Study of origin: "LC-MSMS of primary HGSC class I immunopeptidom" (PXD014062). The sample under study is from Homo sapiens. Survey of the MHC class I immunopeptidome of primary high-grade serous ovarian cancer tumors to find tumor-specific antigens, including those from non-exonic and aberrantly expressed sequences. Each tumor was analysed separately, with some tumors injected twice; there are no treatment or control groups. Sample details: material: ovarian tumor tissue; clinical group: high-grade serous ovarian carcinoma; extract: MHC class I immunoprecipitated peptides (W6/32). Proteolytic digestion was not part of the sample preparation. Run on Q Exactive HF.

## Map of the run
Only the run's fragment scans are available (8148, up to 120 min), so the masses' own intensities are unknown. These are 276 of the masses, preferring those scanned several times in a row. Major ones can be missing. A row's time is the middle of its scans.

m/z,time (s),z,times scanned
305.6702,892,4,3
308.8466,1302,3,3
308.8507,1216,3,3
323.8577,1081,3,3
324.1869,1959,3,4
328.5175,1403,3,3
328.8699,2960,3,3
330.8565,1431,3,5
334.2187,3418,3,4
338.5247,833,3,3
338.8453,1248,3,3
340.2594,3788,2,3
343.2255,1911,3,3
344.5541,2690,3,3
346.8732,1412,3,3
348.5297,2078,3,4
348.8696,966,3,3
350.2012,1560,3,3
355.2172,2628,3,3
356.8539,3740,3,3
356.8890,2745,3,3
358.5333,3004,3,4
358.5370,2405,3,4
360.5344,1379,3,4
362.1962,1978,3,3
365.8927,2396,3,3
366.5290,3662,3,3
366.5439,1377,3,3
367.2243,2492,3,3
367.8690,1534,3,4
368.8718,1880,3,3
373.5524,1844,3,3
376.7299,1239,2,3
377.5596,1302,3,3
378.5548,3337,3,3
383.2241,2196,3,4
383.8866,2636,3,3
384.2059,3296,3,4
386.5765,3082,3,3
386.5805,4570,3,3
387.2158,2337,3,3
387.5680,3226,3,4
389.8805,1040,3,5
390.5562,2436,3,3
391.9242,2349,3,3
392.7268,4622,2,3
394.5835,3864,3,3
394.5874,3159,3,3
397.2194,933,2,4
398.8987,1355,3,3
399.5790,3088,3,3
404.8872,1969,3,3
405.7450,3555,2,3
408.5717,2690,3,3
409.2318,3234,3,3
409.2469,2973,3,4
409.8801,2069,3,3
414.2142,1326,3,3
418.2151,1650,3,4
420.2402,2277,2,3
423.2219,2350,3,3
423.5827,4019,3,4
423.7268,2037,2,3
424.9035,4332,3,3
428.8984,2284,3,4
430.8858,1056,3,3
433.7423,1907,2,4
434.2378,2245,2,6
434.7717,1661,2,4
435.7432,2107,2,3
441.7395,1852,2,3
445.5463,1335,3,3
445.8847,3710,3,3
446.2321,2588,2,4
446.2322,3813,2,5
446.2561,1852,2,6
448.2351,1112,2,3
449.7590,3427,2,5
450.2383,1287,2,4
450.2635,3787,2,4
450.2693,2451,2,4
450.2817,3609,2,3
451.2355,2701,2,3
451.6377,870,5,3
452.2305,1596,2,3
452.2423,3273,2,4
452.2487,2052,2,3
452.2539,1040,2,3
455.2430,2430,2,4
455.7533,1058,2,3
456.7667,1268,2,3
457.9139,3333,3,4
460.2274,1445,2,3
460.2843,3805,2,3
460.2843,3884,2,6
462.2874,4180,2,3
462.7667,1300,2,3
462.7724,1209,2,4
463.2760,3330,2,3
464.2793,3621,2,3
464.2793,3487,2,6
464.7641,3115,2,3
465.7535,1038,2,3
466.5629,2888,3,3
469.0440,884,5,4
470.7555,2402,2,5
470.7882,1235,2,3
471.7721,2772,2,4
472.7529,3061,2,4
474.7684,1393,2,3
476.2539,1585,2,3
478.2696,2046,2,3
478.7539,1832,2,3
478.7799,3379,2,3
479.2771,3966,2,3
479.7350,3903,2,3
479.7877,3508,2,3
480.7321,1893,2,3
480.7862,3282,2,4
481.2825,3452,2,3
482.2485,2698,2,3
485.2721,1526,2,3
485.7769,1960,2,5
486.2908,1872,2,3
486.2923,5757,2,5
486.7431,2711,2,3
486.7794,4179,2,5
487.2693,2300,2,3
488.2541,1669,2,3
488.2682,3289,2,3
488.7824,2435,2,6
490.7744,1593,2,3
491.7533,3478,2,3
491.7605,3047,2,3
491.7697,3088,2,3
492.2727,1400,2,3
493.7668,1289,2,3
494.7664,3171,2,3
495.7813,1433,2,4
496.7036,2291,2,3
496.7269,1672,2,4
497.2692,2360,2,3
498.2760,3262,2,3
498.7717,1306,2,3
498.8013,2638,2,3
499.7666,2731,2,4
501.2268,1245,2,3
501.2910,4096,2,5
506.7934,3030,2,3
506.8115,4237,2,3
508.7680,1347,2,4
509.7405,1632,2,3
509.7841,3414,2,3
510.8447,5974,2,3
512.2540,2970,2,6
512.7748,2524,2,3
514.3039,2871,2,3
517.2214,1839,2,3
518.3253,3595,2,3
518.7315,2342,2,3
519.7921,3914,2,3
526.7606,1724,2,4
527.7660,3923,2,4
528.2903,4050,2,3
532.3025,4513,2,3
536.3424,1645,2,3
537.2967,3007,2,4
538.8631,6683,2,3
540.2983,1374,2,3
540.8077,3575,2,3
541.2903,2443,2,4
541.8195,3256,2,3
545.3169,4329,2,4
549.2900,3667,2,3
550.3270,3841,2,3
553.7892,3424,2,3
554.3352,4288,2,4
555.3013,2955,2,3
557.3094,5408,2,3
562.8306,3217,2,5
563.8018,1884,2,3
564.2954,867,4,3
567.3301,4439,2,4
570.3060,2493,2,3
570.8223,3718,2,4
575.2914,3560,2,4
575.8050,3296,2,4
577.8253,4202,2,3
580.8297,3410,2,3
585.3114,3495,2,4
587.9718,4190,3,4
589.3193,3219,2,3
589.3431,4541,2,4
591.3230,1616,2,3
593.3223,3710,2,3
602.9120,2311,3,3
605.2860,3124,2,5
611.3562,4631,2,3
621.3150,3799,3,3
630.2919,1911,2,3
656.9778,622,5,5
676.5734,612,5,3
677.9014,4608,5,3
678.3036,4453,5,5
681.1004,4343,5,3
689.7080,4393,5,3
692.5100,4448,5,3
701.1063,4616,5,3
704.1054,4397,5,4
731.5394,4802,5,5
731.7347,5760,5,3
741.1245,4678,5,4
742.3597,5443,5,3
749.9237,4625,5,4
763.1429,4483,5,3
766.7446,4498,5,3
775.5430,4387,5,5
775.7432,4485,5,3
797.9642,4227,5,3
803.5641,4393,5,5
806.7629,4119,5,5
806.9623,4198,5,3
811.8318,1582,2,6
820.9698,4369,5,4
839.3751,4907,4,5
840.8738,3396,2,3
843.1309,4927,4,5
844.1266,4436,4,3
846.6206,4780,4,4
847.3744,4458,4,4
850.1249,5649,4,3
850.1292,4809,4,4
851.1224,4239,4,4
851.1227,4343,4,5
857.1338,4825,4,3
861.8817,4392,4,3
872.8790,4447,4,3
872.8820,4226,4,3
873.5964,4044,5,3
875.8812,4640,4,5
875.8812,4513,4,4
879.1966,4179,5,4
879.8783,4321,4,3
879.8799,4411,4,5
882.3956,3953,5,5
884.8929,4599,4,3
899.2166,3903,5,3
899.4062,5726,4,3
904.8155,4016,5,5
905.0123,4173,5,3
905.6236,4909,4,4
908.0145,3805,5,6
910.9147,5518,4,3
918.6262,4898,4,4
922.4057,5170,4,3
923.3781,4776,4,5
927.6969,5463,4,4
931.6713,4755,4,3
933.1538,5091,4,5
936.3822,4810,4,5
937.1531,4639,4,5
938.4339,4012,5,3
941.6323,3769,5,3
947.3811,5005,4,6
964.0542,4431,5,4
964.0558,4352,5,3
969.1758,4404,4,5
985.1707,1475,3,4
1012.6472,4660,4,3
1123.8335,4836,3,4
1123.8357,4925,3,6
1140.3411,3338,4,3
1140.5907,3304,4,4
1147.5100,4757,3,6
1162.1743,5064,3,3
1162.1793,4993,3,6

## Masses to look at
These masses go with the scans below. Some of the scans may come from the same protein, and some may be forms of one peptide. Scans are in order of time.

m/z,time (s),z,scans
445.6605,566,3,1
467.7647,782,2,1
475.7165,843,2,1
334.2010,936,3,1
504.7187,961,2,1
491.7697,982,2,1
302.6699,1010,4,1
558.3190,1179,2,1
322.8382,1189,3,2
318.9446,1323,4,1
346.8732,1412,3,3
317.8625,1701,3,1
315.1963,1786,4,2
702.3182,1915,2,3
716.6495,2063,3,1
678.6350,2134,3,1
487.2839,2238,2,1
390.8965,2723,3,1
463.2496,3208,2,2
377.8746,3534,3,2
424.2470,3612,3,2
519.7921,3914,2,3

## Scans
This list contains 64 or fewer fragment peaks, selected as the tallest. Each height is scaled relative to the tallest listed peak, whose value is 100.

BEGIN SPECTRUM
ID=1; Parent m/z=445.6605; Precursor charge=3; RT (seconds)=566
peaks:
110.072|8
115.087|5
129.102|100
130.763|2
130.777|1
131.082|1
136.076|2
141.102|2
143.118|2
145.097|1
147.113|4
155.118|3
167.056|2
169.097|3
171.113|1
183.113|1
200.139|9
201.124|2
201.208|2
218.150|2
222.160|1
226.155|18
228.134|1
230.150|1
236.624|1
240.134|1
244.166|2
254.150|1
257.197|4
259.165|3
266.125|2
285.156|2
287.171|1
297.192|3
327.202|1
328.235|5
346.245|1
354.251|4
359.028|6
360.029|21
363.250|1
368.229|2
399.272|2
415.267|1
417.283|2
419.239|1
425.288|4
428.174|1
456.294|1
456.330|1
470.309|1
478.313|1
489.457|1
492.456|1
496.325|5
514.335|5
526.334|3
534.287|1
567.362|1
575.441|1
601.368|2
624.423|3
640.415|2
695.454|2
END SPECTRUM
Interpretation: not identified

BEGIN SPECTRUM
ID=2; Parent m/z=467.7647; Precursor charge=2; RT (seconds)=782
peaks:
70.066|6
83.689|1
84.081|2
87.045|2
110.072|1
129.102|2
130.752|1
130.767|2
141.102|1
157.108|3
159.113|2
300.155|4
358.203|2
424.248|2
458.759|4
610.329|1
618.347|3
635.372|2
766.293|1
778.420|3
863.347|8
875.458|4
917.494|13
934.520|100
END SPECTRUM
Interpretation: RPAPGRPPS
ID confidence: 0.85
Runners-up: none of these (0.15)
Protein: Alpha-1,3-mannosyl-glycoprotein 2-beta-N-acetylglucosaminyltransferase (MGAT1, P26572)
Matched peaks:
- y3, 300.155
- y6, 610.329
- y8, 778.420
- b6, 635.372
- b6-NH3, 618.347
- b7-NH3²⁺, 358.203
- p-H2O²⁺, 458.759
- p, 934.520
- immonium P, 70.066

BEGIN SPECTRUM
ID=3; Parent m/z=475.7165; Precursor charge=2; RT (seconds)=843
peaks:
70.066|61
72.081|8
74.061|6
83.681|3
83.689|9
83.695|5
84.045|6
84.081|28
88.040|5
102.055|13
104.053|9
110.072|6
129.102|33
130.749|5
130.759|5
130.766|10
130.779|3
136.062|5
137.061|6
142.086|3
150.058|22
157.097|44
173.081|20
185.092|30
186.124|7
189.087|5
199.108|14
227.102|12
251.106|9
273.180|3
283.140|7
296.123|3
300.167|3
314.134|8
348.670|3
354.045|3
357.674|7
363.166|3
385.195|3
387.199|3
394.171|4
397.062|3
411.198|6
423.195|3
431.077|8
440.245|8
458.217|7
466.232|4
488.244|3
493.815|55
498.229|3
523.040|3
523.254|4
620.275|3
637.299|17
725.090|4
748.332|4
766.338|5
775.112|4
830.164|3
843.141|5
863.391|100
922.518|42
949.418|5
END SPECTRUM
Interpretation: SPENGKSTM
ID confidence: 0.99
Runners-up: n/a
Protein: Myeloid cell nuclear differentiation antigen (MNDA, P41218)
Matched peaks:
- y1, 150.058
- y2, 251.106
- y4, 466.232
- y5, 523.254
- y6, 637.299
- y7, 766.338
- y8, 863.391
- b2, 185.092
- b3, 314.134
- y6-NH3, 620.275
- y7-H2O, 748.332
- y8-H2O²⁺, 423.195
- b3-H2O, 296.123
- a2, 157.097
- internal GK, 186.124
- internal ST, 189.087
- internal PE-CO, 199.108
- internal PE, 227.102
- internal NGK, 300.167
- internal NGKS, 387.199
- immonium P, 70.066
- immonium T, 74.061
- immonium E-H2O, 84.045
- immonium K-NH3, 84.081
- immonium E, 102.055
- immonium M, 104.053

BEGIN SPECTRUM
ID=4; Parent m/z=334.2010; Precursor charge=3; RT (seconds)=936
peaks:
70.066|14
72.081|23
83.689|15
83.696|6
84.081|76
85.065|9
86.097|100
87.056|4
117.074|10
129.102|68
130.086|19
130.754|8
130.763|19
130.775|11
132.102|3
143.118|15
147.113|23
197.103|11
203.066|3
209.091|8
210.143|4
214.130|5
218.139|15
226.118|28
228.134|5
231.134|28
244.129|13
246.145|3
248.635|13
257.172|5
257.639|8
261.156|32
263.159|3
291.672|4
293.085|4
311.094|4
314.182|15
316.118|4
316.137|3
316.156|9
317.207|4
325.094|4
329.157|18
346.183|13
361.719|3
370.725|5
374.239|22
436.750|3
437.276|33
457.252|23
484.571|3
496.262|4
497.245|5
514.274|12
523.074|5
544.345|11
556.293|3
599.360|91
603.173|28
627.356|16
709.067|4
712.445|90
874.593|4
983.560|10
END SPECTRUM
Interpretation: GRDKGLINK
ID confidence: 0.99
Runners-up: n/a
Protein: Protein FAM13A (FAM13A, O94988)
Matched peaks:
- y1, 147.113
- y2, 261.156
- y3, 374.239
- y5, 544.345
- y7³⁺, 263.159
- b2, 214.130
- b3, 329.157
- b4, 457.252
- b5, 514.274
- b5²⁺, 257.639
- b6, 627.356
- b6²⁺, 314.182
- b7²⁺, 370.725
- y1-H2O, 129.102
- y1-NH3, 130.086
- y2-NH3, 244.129
- b2-NH3, 197.103
- b5-H2O, 496.262
- b5-NH3, 497.245
- b5-H2O²⁺, 248.635
- b7-H2O²⁺, 361.719
- a6, 599.360
- immonium K-NH3, 84.081
- immonium L/I, 86.097
- immonium N, 87.056

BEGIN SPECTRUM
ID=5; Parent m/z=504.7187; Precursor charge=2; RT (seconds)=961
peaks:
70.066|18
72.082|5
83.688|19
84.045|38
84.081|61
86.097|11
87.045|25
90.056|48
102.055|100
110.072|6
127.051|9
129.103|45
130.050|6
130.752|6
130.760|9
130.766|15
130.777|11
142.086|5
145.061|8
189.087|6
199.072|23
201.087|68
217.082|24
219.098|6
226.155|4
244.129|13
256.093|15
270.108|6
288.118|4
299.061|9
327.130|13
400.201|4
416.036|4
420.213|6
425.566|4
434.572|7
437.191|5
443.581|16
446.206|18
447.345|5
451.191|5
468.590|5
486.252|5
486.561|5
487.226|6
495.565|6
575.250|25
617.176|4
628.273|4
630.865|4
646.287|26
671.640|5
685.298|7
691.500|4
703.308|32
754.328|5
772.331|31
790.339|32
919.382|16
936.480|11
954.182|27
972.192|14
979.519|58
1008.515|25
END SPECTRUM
Interpretation: KMADEAGSEA
ID confidence: 0.99
Runners-up: n/a
Protein: Fibrinogen alpha chain (FGA, P02671)
Matched peaks:
- y1, 90.056
- y2, 219.098
- b4, 446.206
- b5, 575.250
- b6, 646.287
- b7, 703.308
- b8, 790.339
- b9, 919.382
- y2-H2O, 201.087
- y3-H2O, 288.118
- b6-H2O, 628.273
- b7-H2O, 685.298
- b8-H2O, 772.331
- b9-H2O²⁺, 451.191
- immonium E-H2O, 84.045
- immonium K-NH3, 84.081
- immonium E, 102.055

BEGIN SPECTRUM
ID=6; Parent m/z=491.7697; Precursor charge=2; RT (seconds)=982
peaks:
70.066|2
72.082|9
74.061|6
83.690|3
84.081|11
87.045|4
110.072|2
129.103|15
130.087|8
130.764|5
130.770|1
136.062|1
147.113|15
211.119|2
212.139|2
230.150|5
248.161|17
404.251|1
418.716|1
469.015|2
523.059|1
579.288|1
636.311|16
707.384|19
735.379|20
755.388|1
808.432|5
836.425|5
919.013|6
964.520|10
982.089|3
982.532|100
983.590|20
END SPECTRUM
Interpretation: ARSTYGVTK
ID confidence: 0.99
Runners-up: n/a
Protein: Heterogeneous nuclear ribonucleoprotein U-like protein 2 (HNRNPUL2, Q1KMD3)
Matched peaks:
- y1, 147.113
- y2, 248.161
- y4, 404.251
- y7, 755.388
- b5, 579.288
- b6, 636.311
- b7, 735.379
- b8, 836.425
- b8²⁺, 418.716
- y1-H2O, 129.103
- y1-NH3, 130.087
- y2-H2O, 230.150
- b2-NH3, 211.119
- a7, 707.384
- a8, 808.432
- p, 982.532
- immonium V, 72.082
- immonium T, 74.061
- immonium K-NH3, 84.081

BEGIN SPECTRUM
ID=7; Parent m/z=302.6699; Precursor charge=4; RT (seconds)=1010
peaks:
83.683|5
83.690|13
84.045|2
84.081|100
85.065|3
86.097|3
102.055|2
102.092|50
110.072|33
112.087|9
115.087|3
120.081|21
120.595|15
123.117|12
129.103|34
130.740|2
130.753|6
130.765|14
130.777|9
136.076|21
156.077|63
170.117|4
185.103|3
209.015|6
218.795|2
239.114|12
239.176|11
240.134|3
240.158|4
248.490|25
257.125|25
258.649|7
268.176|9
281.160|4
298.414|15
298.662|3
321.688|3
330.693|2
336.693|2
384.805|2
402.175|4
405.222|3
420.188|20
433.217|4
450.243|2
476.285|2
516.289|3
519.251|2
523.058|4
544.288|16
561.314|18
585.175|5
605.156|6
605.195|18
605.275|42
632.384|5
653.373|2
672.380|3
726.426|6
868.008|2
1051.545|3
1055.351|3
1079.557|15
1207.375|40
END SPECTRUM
Interpretation: KRFEKVYTH
ID confidence: 0.99
Runners-up: n/a
Protein: KIF-binding protein (KIFBP, Q96EK5)
Matched peaks:
- y1, 156.077
- y2, 257.125
- y3, 420.188
- y4, 519.251
- y8, 1079.557
- b4, 561.314
- b4²⁺, 281.160
- y2-H2O, 239.114
- y3-H2O, 402.175
- b2-NH3, 268.176
- b4-NH3, 544.288
- b5-NH3, 672.380
- b5-NH3²⁺, 336.693
- p-NH3⁴⁺, 298.414
- internal RFE, 433.217
- immonium E-H2O, 84.045
- immonium K-NH3, 84.081
- immonium E, 102.055
- immonium H, 110.072
- immonium R-NH3, 112.087
- immonium F, 120.081
- immonium Y, 136.076
- p-NH3⁴⁺ iso1, 298.662

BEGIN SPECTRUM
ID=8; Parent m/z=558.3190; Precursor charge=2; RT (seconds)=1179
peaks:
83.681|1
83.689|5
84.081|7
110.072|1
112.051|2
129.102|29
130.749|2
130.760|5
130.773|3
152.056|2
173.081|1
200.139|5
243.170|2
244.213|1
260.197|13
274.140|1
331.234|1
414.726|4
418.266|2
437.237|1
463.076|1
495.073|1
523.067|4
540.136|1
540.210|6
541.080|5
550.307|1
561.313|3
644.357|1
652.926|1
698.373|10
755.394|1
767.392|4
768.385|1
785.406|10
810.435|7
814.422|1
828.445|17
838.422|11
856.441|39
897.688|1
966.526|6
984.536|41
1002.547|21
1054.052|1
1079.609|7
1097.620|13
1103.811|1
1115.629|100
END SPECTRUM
Interpretation: KRFEHSAKL
ID confidence: 0.99
Runners-up: n/a
Protein: Ubiquitin carboxyl-terminal hydrolase 22 (USP22, Q9UPT9)
Matched peaks:
- y2, 260.197
- y3, 331.234
- y4, 418.266
- b4, 561.313
- b5, 698.373
- b6, 785.406
- b7, 856.441
- b8, 984.536
- y2-NH3, 243.170
- b6-H2O, 767.392
- b6-NH3, 768.385
- b8-H2O, 966.526
- a7, 828.445
- p, 1115.629
- immonium K-NH3, 84.081
- immonium H, 110.072

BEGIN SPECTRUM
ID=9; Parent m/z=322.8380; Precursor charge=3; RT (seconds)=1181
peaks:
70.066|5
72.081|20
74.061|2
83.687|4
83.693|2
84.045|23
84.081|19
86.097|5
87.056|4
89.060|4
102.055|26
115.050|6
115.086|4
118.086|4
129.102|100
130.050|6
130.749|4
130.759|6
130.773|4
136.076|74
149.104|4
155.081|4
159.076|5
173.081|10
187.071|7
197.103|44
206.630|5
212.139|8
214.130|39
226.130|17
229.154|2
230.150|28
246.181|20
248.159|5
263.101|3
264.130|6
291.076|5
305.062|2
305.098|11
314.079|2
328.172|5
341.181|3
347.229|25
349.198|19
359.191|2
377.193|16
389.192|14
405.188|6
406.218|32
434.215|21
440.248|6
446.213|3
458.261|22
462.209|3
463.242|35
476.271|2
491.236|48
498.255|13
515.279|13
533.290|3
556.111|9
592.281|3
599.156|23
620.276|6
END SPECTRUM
Interpretation: GRYGGETKV
ID confidence: 0.99
Runners-up: n/a
Protein: Serine/arginine-rich splicing factor 7 (SRSF7, Q16629)
Matched peaks:
- y1, 118.086
- y2, 246.181
- y3, 347.229
- y4, 476.271
- y5, 533.290
- b2, 214.130
- b3, 377.193
- b4, 434.215
- b5, 491.236
- b6, 620.276
- y2-NH3, 229.154
- y4-H2O, 458.261
- y5-H2O, 515.279
- b2-NH3, 197.103
- a3, 349.198
- a4, 406.218
- a5, 463.242
- a6, 592.281
- internal GG-CO, 87.056
- internal GG, 115.050
- internal GE-CO, 159.076
- internal GE, 187.071
- internal TK-H2O, 212.139
- internal TK, 230.150
- internal ETK-H2O, 341.181
- internal ETK, 359.191
- immonium V, 72.081
- immonium T, 74.061
- immonium E-H2O, 84.045
- immonium K-NH3, 84.081
- immonium E, 102.055
- immonium Y, 136.076

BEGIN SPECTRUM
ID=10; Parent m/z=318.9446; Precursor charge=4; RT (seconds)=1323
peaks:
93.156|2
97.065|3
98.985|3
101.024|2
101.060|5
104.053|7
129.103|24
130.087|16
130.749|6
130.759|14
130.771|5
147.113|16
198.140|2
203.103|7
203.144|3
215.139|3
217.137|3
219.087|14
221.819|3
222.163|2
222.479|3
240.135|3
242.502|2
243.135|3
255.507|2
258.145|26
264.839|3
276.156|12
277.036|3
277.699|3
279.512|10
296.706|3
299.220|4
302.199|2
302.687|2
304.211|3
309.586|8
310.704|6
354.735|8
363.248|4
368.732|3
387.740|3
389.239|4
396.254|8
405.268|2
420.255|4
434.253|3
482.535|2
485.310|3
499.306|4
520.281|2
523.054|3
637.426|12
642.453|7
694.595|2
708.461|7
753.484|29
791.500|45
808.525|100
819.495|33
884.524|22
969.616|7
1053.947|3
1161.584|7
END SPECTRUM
Interpretation: RRLKAQMIEK
ID confidence: 0.99
Runners-up: n/a
Protein: Spectrin alpha chain, non-erythrocytic 1 (SPTAN1, Q13813)
Matched peaks:
- y1, 147.113
- y2, 276.156
- y3, 389.239
- y4, 520.281
- b4²⁺, 277.699
- b6, 753.484
- b7, 884.524
- b8²⁺, 499.306
- y1-H2O, 129.103
- y1-NH3, 130.087
- y2-H2O, 258.145
- b5-H2O²⁺, 304.211
- b6-NH3²⁺, 368.732
- b7-NH3²⁺, 434.253
- immonium M, 104.053

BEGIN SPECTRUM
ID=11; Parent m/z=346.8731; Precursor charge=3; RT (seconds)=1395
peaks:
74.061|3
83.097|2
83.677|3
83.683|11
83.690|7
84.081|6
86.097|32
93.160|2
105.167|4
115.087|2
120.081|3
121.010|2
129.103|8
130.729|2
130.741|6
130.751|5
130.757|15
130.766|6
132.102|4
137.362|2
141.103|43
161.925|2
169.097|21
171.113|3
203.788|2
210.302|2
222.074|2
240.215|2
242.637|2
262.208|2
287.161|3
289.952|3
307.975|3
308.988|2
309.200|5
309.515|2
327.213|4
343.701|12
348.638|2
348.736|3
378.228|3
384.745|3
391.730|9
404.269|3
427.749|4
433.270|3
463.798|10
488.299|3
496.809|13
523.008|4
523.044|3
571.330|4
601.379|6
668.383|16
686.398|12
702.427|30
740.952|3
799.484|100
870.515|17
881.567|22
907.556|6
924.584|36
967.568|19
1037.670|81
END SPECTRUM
Interpretation: APAPTARNKL
ID confidence: 0.99
Runners-up: n/a
Protein: Myeloid cell nuclear differentiation antigen (MNDA, P41218)
Matched peaks:
- y1, 132.102
- y5, 601.379
- y6, 702.427
- y7, 799.484
- y8, 870.515
- y9, 967.568
- b2, 169.097
- y7-NH3²⁺, 391.730
- a2, 141.103
- internal PTARNK, 668.383
- immonium T, 74.061
- immonium K-NH3, 84.081
- immonium L/I, 86.097

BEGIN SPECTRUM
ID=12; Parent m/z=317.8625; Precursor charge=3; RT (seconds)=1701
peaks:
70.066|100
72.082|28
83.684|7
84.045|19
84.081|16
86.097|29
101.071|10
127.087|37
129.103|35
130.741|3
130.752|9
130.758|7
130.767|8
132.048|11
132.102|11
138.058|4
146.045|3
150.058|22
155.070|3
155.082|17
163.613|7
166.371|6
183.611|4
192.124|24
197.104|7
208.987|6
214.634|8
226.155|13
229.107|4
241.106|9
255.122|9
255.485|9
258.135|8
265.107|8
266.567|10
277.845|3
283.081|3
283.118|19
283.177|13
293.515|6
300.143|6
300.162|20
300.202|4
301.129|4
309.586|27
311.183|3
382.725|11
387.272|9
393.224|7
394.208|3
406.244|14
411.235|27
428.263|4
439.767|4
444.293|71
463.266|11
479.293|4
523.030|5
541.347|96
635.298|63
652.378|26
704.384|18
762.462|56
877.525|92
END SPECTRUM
Interpretation: GPKQPGRVL
ID confidence: 0.99
Runners-up: n/a
Protein: Protein FAM193B (FAM193B, Q96PV7)
Matched peaks:
- y1, 132.102
- y3, 387.272
- y4, 444.293
- y5, 541.347
- b2, 155.082
- b3, 283.177
- b4, 411.235
- y6-NH3, 652.378
- y8-NH3, 877.525
- b4-H2O, 393.224
- b4-NH3, 394.208
- b7-NH3, 704.384
- a2, 127.087
- internal PK, 226.155
- internal PGR, 311.183
- immonium P, 70.066
- immonium V, 72.082
- immonium Q-NH3, 84.045
- immonium K-NH3, 84.081
- immonium L/I, 86.097
- immonium Q, 101.071

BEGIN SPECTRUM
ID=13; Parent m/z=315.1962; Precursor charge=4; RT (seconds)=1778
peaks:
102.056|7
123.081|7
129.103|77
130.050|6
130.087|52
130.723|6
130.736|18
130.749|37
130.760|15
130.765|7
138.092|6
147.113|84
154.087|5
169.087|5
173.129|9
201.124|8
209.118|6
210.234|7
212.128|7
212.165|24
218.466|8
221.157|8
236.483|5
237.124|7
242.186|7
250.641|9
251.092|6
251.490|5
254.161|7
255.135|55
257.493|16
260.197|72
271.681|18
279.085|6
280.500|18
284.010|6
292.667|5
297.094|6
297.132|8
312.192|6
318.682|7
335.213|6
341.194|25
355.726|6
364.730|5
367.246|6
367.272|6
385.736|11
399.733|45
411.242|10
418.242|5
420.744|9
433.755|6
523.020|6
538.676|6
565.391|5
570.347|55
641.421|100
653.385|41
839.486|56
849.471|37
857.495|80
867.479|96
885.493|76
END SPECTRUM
Interpretation: RRKEVESILK
ID confidence: 0.99
Runners-up: n/a
Protein: BCL2/adenovirus E1B 19 kDa protein-interacting protein 3 (BNIP3, Q12983)
Matched peaks:
- y1, 147.113
- y2, 260.197
- b3²⁺, 221.157
- b4, 570.347
- b5²⁺, 335.213
- b6²⁺, 399.733
- b7, 885.493
- y1-H2O, 129.103
- y1-NH3, 130.087
- y2-H2O, 242.186
- b7-H2O, 867.479
- a7, 857.495
- immonium E, 102.056

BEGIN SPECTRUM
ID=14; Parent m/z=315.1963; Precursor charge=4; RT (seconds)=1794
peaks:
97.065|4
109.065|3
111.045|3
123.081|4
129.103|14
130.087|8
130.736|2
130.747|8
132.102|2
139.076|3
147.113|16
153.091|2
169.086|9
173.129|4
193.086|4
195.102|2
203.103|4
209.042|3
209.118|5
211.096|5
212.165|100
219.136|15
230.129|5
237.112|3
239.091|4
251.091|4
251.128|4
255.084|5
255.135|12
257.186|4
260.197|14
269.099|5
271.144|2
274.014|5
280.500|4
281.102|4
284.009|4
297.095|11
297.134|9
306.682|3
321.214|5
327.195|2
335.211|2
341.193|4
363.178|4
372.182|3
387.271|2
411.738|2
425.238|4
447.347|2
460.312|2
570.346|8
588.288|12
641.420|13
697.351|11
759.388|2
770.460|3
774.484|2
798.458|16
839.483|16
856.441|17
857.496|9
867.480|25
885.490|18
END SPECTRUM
The same precursor as scan 13 and at about the same time. Shared peaks include that scan's b4, b5²⁺, b7, y1 and y2.
Interpretation: RRKEVESILK
ID confidence: 0.99
Runners-up: n/a
Protein: BCL2/adenovirus E1B 19 kDa protein-interacting protein 3 (BNIP3, Q12983)
Matched peaks:
- y1, 147.113
- y2, 260.197
- y4, 460.312
- b4, 570.346
- b5²⁺, 335.211
- b6, 798.458
- b7, 885.490
- y1-H2O, 129.103
- y1-NH3, 130.087
- b7-H2O, 867.480
- a6, 770.460
- a7, 857.496

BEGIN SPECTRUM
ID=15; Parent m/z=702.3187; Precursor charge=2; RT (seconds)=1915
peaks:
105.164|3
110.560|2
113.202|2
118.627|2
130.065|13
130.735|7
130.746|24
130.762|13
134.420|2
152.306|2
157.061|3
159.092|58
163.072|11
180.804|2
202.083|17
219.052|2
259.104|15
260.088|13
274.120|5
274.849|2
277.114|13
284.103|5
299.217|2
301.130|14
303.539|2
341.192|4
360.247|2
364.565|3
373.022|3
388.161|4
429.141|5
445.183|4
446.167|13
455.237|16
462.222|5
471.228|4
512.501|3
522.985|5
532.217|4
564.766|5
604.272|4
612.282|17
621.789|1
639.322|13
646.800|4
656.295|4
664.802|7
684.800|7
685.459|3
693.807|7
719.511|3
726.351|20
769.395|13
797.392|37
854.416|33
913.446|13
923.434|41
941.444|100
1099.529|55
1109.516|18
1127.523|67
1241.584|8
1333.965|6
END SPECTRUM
Interpretation: SPRNPSSAGSWNSG
ID confidence: 0.99
Runners-up: n/a
Protein: Fibrinogen alpha chain (FGA, P02671)
Matched peaks:
- y2, 163.072
- y3, 277.114
- b3, 341.192
- b4, 455.237
- b6, 639.322
- b7, 726.351
- b8, 797.392
- b9, 854.416
- b10, 941.444
- b10²⁺, 471.228
- b11, 1127.523
- b13²⁺, 664.802
- y3-H2O, 259.104
- y3-NH3, 260.088
- y4-H2O, 445.183
- y4-NH3, 446.167
- y5-H2O, 532.217
- b10-H2O, 923.434
- b10-H2O²⁺, 462.222
- b11-H2O, 1109.516
- b12-H2O²⁺, 612.282
- b13-NH3²⁺, 656.295
- a8, 769.395
- a10, 913.446
- a11, 1099.529
- p-NH3²⁺, 693.807
- internal NS, 202.083
- internal SW, 274.120
- internal WN, 301.130
- internal SWN, 388.161
- immonium W, 159.092

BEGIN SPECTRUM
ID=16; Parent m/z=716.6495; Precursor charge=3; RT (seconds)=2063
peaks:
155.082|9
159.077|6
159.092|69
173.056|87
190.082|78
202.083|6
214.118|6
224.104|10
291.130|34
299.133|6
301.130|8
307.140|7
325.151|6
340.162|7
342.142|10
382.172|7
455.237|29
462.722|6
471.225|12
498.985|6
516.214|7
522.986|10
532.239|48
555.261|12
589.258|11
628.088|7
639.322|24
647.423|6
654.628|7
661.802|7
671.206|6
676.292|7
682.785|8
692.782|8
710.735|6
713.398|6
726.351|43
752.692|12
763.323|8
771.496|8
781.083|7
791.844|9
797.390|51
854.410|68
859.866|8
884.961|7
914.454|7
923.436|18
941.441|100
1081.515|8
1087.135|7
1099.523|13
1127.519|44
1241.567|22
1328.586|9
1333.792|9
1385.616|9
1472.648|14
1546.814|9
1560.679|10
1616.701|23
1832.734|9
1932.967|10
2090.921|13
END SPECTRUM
Against scan 15, this peptide measures about 744.30 Da heavier. Recurring here: that scan's b4, b6, b7, b8, b9, b10, b10²⁺ and b11.
Interpretation: SPRNPSSAGSWNSGSSGPGSTGN
ID confidence: 0.99
Runners-up: n/a
Protein: Fibrinogen alpha chain (FGA, P02671)
Matched peaks:
- y2, 190.082
- y3, 291.130
- y6, 532.239
- y7, 589.258
- y8, 676.292
- y9, 763.323
- b4, 455.237
- b6, 639.322
- b7, 726.351
- b8, 797.390
- b9, 854.410
- b10, 941.441
- b10²⁺, 471.225
- b11, 1127.519
- b12, 1241.567
- b13, 1328.586
- b14, 1385.616
- b15, 1472.648
- b17, 1616.701
- y2-NH3, 173.056
- b10-H2O, 923.436
- b11-H2O²⁺, 555.261
- a11, 1099.523
- internal GP, 155.082
- internal SA, 159.077
- internal NS, 202.083
- internal NPS, 299.133
- internal WN, 301.130
- immonium W, 159.092

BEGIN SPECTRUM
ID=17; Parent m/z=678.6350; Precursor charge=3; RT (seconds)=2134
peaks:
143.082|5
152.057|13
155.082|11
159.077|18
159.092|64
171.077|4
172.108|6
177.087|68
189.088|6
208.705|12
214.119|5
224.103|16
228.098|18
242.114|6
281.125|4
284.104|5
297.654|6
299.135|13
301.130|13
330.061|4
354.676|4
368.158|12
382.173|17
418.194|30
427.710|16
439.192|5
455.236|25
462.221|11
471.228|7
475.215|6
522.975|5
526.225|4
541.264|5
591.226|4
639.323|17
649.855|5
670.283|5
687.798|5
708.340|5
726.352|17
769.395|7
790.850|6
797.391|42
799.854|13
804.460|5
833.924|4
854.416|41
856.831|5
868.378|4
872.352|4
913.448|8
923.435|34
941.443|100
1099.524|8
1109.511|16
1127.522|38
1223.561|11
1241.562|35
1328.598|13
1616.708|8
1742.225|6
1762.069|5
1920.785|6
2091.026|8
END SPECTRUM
Compared with scan 16, the neutral mass is about 114.04 Da lighter. The peaks in common include that scan's b8, b9, b10, b10²⁺, b11, b12, b13 and b17. Shifted by that mass: scan 16's y3 to 177.087 (y2 here), y6 to 418.194 (y5 here), y7 to 475.215 (y6 here).
Interpretation: SPRNPSSAGSWNSGSSGPGSTG
ID confidence: 0.99
Runners-up: n/a
Protein: Fibrinogen alpha chain (FGA, P02671)
Matched peaks:
- y2, 177.087
- y5, 418.194
- y6, 475.215
- b4, 455.236
- b6, 639.323
- b7, 726.352
- b8, 797.391
- b9, 854.416
- b9²⁺, 427.710
- b10, 941.443
- b10²⁺, 471.228
- b11, 1127.522
- b12, 1241.562
- b13, 1328.598
- b17, 1616.708
- y2-H2O, 159.077
- b7-H2O, 708.340
- b7-H2O²⁺, 354.676
- b10-H2O, 923.435
- b10-H2O²⁺, 462.221
- b11-H2O, 1109.511
- b12-H2O, 1223.561
- b17-H2O²⁺, 799.854
- a8, 769.395
- a10, 913.448
- a11, 1099.524
- internal GP, 155.082
- internal ST-H2O, 171.077
- internal ST, 189.088
- internal SGP-H2O, 224.103
- internal SGP, 242.114
- internal NPS-H2O, 281.125
- internal NPS, 299.135
- internal WN, 301.130
- immonium W, 159.092

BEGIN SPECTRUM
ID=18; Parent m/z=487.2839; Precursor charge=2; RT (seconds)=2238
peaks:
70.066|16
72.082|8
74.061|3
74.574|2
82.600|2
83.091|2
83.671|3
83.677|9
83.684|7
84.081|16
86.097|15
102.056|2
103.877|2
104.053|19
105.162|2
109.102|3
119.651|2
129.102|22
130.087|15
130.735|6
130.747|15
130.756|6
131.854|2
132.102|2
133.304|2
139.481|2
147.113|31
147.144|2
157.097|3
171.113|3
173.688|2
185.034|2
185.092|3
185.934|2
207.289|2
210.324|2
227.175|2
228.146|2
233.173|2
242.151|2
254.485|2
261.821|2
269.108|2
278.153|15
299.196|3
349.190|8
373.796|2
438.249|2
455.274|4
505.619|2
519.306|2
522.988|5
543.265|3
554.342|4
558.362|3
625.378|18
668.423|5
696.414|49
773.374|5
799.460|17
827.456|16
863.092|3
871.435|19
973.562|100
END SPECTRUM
Interpretation: ARNIVAAMK
ID confidence: 0.99
Runners-up: n/a
Protein: Flavin reductase (NADPH) (BLVRB, P30043)
Matched peaks:
- y1, 147.113
- y2, 278.153
- y3, 349.190
- b2, 228.146
- b4, 455.274
- b5, 554.342
- b6, 625.378
- b7, 696.414
- b8, 827.456
- y1-H2O, 129.102
- y1-NH3, 130.087
- b4-NH3, 438.249
- a7, 668.423
- a8, 799.460
- p, 973.562
- internal VAA, 242.151
- immonium V, 72.082
- immonium K-NH3, 84.081
- immonium L/I, 86.097
- immonium M, 104.053

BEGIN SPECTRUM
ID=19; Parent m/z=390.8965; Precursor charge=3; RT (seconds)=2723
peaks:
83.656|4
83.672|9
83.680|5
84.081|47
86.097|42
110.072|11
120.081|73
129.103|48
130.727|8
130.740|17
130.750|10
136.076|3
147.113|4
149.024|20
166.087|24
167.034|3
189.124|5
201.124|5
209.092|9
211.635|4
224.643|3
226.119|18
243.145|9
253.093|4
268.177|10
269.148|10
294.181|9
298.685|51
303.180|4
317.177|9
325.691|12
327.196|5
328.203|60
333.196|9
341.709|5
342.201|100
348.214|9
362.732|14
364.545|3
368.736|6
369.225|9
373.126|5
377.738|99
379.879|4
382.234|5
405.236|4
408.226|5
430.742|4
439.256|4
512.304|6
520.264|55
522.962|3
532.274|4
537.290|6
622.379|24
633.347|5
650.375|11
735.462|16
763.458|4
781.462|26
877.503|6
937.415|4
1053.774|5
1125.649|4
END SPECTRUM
Interpretation: KRHDLLNKF
ID confidence: 0.99
Runners-up: n/a
Protein: Intraflagellar transport protein 140 homolog (IFT140, Q96RY7)
Matched peaks:
- y1, 166.087
- y2, 294.181
- y3, 408.226
- b3²⁺, 211.635
- b4, 537.290
- b4²⁺, 269.148
- b5, 650.375
- b5²⁺, 325.691
- b6, 763.458
- b6²⁺, 382.234
- b7, 877.503
- b7²⁺, 439.256
- b2-NH3, 268.177
- b3-NH3, 405.236
- b4-NH3, 520.264
- b5-NH3, 633.347
- b5-NH3²⁺, 317.177
- b7-NH3²⁺, 430.742
- a5, 622.379
- a6, 735.462
- internal DLL, 342.201
- immonium K-NH3, 84.081
- immonium L/I, 86.097
- immonium H, 110.072
- immonium F, 120.081

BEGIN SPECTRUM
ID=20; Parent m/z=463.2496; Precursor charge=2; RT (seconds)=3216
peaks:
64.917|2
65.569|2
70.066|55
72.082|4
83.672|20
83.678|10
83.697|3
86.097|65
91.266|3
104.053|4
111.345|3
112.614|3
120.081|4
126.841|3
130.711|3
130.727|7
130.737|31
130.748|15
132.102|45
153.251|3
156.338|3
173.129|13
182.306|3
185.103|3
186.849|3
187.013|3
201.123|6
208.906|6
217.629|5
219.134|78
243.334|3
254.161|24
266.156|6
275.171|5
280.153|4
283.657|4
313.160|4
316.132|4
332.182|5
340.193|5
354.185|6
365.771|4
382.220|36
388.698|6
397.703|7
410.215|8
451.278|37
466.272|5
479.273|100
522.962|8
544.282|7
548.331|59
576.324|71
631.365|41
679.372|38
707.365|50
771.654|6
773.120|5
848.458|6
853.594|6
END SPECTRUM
Interpretation: PRQPPMSL
ID confidence: 0.99
Runners-up: n/a
Protein: Protein flightless-1 homolog (FLII, Q13045)
Matched peaks:
- y1, 132.102
- y2, 219.134
- y5, 544.282
- b2, 254.161
- b3, 382.220
- b4, 479.273
- b5, 576.324
- b6, 707.365
- b6²⁺, 354.185
- b7²⁺, 397.703
- y2-H2O, 201.123
- b5-NH3²⁺, 280.153
- b7-H2O²⁺, 388.698
- a4, 451.278
- a5, 548.331
- a6, 679.372
- internal PMS, 316.132
- immonium P, 70.066
- immonium L/I, 86.097
- immonium M, 104.053

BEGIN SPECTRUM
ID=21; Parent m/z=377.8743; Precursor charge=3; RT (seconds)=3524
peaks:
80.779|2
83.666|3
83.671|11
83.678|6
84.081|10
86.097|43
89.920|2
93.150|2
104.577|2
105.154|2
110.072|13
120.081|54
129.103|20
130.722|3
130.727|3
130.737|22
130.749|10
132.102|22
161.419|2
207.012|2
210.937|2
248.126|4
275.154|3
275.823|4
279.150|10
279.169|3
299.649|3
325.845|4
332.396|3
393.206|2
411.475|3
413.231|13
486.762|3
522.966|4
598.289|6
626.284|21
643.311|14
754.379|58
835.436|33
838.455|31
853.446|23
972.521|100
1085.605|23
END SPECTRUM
Interpretation: HRNSMKVFL
ID confidence: 0.99
Runners-up: n/a
Protein: Semaphorin-4B (SEMA4B, Q9NPR2)
Matched peaks:
- y1, 132.102
- y2, 279.169
- y7, 838.455
- b4²⁺, 248.126
- b5, 626.284
- b6, 754.379
- b7, 853.446
- b7-H2O, 835.436
- a5, 598.289
- immonium K-NH3, 84.081
- immonium L/I, 86.097
- immonium H, 110.072
- immonium F, 120.081

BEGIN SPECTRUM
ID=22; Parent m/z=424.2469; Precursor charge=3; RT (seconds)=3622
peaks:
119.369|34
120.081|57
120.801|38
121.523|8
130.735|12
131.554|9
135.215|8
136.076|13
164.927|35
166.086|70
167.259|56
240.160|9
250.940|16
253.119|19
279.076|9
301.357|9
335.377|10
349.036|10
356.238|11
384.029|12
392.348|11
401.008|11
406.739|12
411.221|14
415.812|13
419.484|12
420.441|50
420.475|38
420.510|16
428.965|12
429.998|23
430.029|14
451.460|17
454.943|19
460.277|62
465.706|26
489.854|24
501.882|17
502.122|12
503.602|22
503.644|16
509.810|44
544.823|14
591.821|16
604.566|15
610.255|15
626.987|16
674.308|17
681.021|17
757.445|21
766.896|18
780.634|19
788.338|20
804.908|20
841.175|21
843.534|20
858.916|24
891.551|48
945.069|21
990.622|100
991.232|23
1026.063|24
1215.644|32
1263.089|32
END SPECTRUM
Interpretation: RRKITTYVSF
ID confidence: 0.75
Runners-up: none of these (0.25)
Protein: Ubiquitin carboxyl-terminal hydrolase 22 (USP22, Q9UPT9), if the peptide is right
Matched peaks:
- y1, 166.086
- y2, 253.119
- b7²⁺, 460.277
- b8²⁺, 509.810
- b9-NH3²⁺, 544.823
- immonium F, 120.081
- immonium Y, 136.076

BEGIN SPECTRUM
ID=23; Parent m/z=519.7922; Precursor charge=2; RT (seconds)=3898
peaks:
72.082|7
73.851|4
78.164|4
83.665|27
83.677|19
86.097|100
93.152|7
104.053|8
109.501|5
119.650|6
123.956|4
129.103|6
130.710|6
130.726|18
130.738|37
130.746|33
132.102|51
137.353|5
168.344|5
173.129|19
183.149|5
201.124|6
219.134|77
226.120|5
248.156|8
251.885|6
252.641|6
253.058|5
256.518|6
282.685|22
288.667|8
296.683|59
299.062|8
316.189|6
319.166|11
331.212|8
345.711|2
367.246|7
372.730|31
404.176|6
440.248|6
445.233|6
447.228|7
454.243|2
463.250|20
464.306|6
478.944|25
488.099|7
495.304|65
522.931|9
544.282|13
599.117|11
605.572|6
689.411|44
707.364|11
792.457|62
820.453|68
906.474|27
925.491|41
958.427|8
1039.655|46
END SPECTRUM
Relative to scan 20, the neutral mass is about 113.09 Da heavier. Recurring here: scan 20's y1, y2 and y5. Moved by the same mass, divided by the ion's charge: scan 20's b2 to 367.246 (b3 here), b3 to 495.304 (b4 here), b5 to 689.411 (b6 here), b6 to 820.453 (b7 here), b7²⁺ to 454.243 (b8²⁺ here).
Interpretation: LPRQPPMSL
ID confidence: 0.99
Runners-up: n/a
Protein: Protein flightless-1 homolog (FLII, Q13045)
Matched peaks:
- y1, 132.102
- y2, 219.134
- y4, 447.228
- y5, 544.282
- y8, 925.491
- y8²⁺, 463.250
- b3, 367.246
- b4, 495.304
- b4²⁺, 248.156
- b5²⁺, 296.683
- b6, 689.411
- b7, 820.453
- b8²⁺, 454.243
- y2-H2O, 201.124
- a2, 183.149
- a7, 792.457
- internal QP, 226.120
- internal PRQPPM, 707.364
- immonium L/I, 86.097
- immonium M, 104.053

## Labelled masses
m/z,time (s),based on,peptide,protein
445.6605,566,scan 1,unlabelled,-
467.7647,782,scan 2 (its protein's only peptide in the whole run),RPAPGRPPS,MGAT1 (rests on one peptide)
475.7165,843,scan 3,SPENGKSTM,MNDA
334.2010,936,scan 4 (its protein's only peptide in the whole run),GRDKGLINK,FAM13A (rests on one peptide)
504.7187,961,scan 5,KMADEAGSEA,FGA
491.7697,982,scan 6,ARSTYGVTK,HNRNPUL2
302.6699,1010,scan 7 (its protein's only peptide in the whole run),KRFEKVYTH,KIFBP (rests on one peptide)
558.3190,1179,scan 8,KRFEHSAKL,USP22
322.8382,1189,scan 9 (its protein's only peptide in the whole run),GRYGGETKV,SRSF7 (rests on one peptide)
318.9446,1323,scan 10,RRLKAQMIEK,SPTAN1
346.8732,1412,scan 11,APAPTARNKL,MNDA
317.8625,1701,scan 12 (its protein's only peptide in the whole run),GPKQPGRVL,FAM193B (rests on one peptide)
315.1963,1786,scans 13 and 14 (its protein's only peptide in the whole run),RRKEVESILK,BNIP3 (rests on one peptide)
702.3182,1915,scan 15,SPRNPSSAGSWNSG,FGA
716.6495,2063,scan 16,SPRNPSSAGSWNSGSSGPGSTGN,FGA
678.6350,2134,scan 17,SPRNPSSAGSWNSGSSGPGSTG,FGA
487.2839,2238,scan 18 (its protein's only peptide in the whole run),ARNIVAAMK,BLVRB (rests on one peptide)
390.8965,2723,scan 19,KRHDLLNKF,IFT140
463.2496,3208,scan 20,PRQPPMSL,FLII
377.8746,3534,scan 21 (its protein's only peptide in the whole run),HRNSMKVFL,SEMA4B (rests on one peptide)
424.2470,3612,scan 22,RRKITTYVSF (uncertain),"USP22, if the peptide is right"
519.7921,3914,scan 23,LPRQPPMSL,FLII

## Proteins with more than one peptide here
- Scans 3 and 11: 2 peptides of Myeloid cell nuclear differentiation antigen (MNDA, P41218). These scans cover residues 113-122 and 227-235 of its 407 residues.
- Scans 5, 15, 16 and 17: 4 peptides of Fibrinogen alpha chain (FGA, P02671). These scans cover residues 285-307 and 602-611 of its 866 residues.
- Scans 20 and 23: 2 peptides of Protein flightless-1 homolog (FLII, Q13045). These scans cover residues 882-890 of its 1269 residues.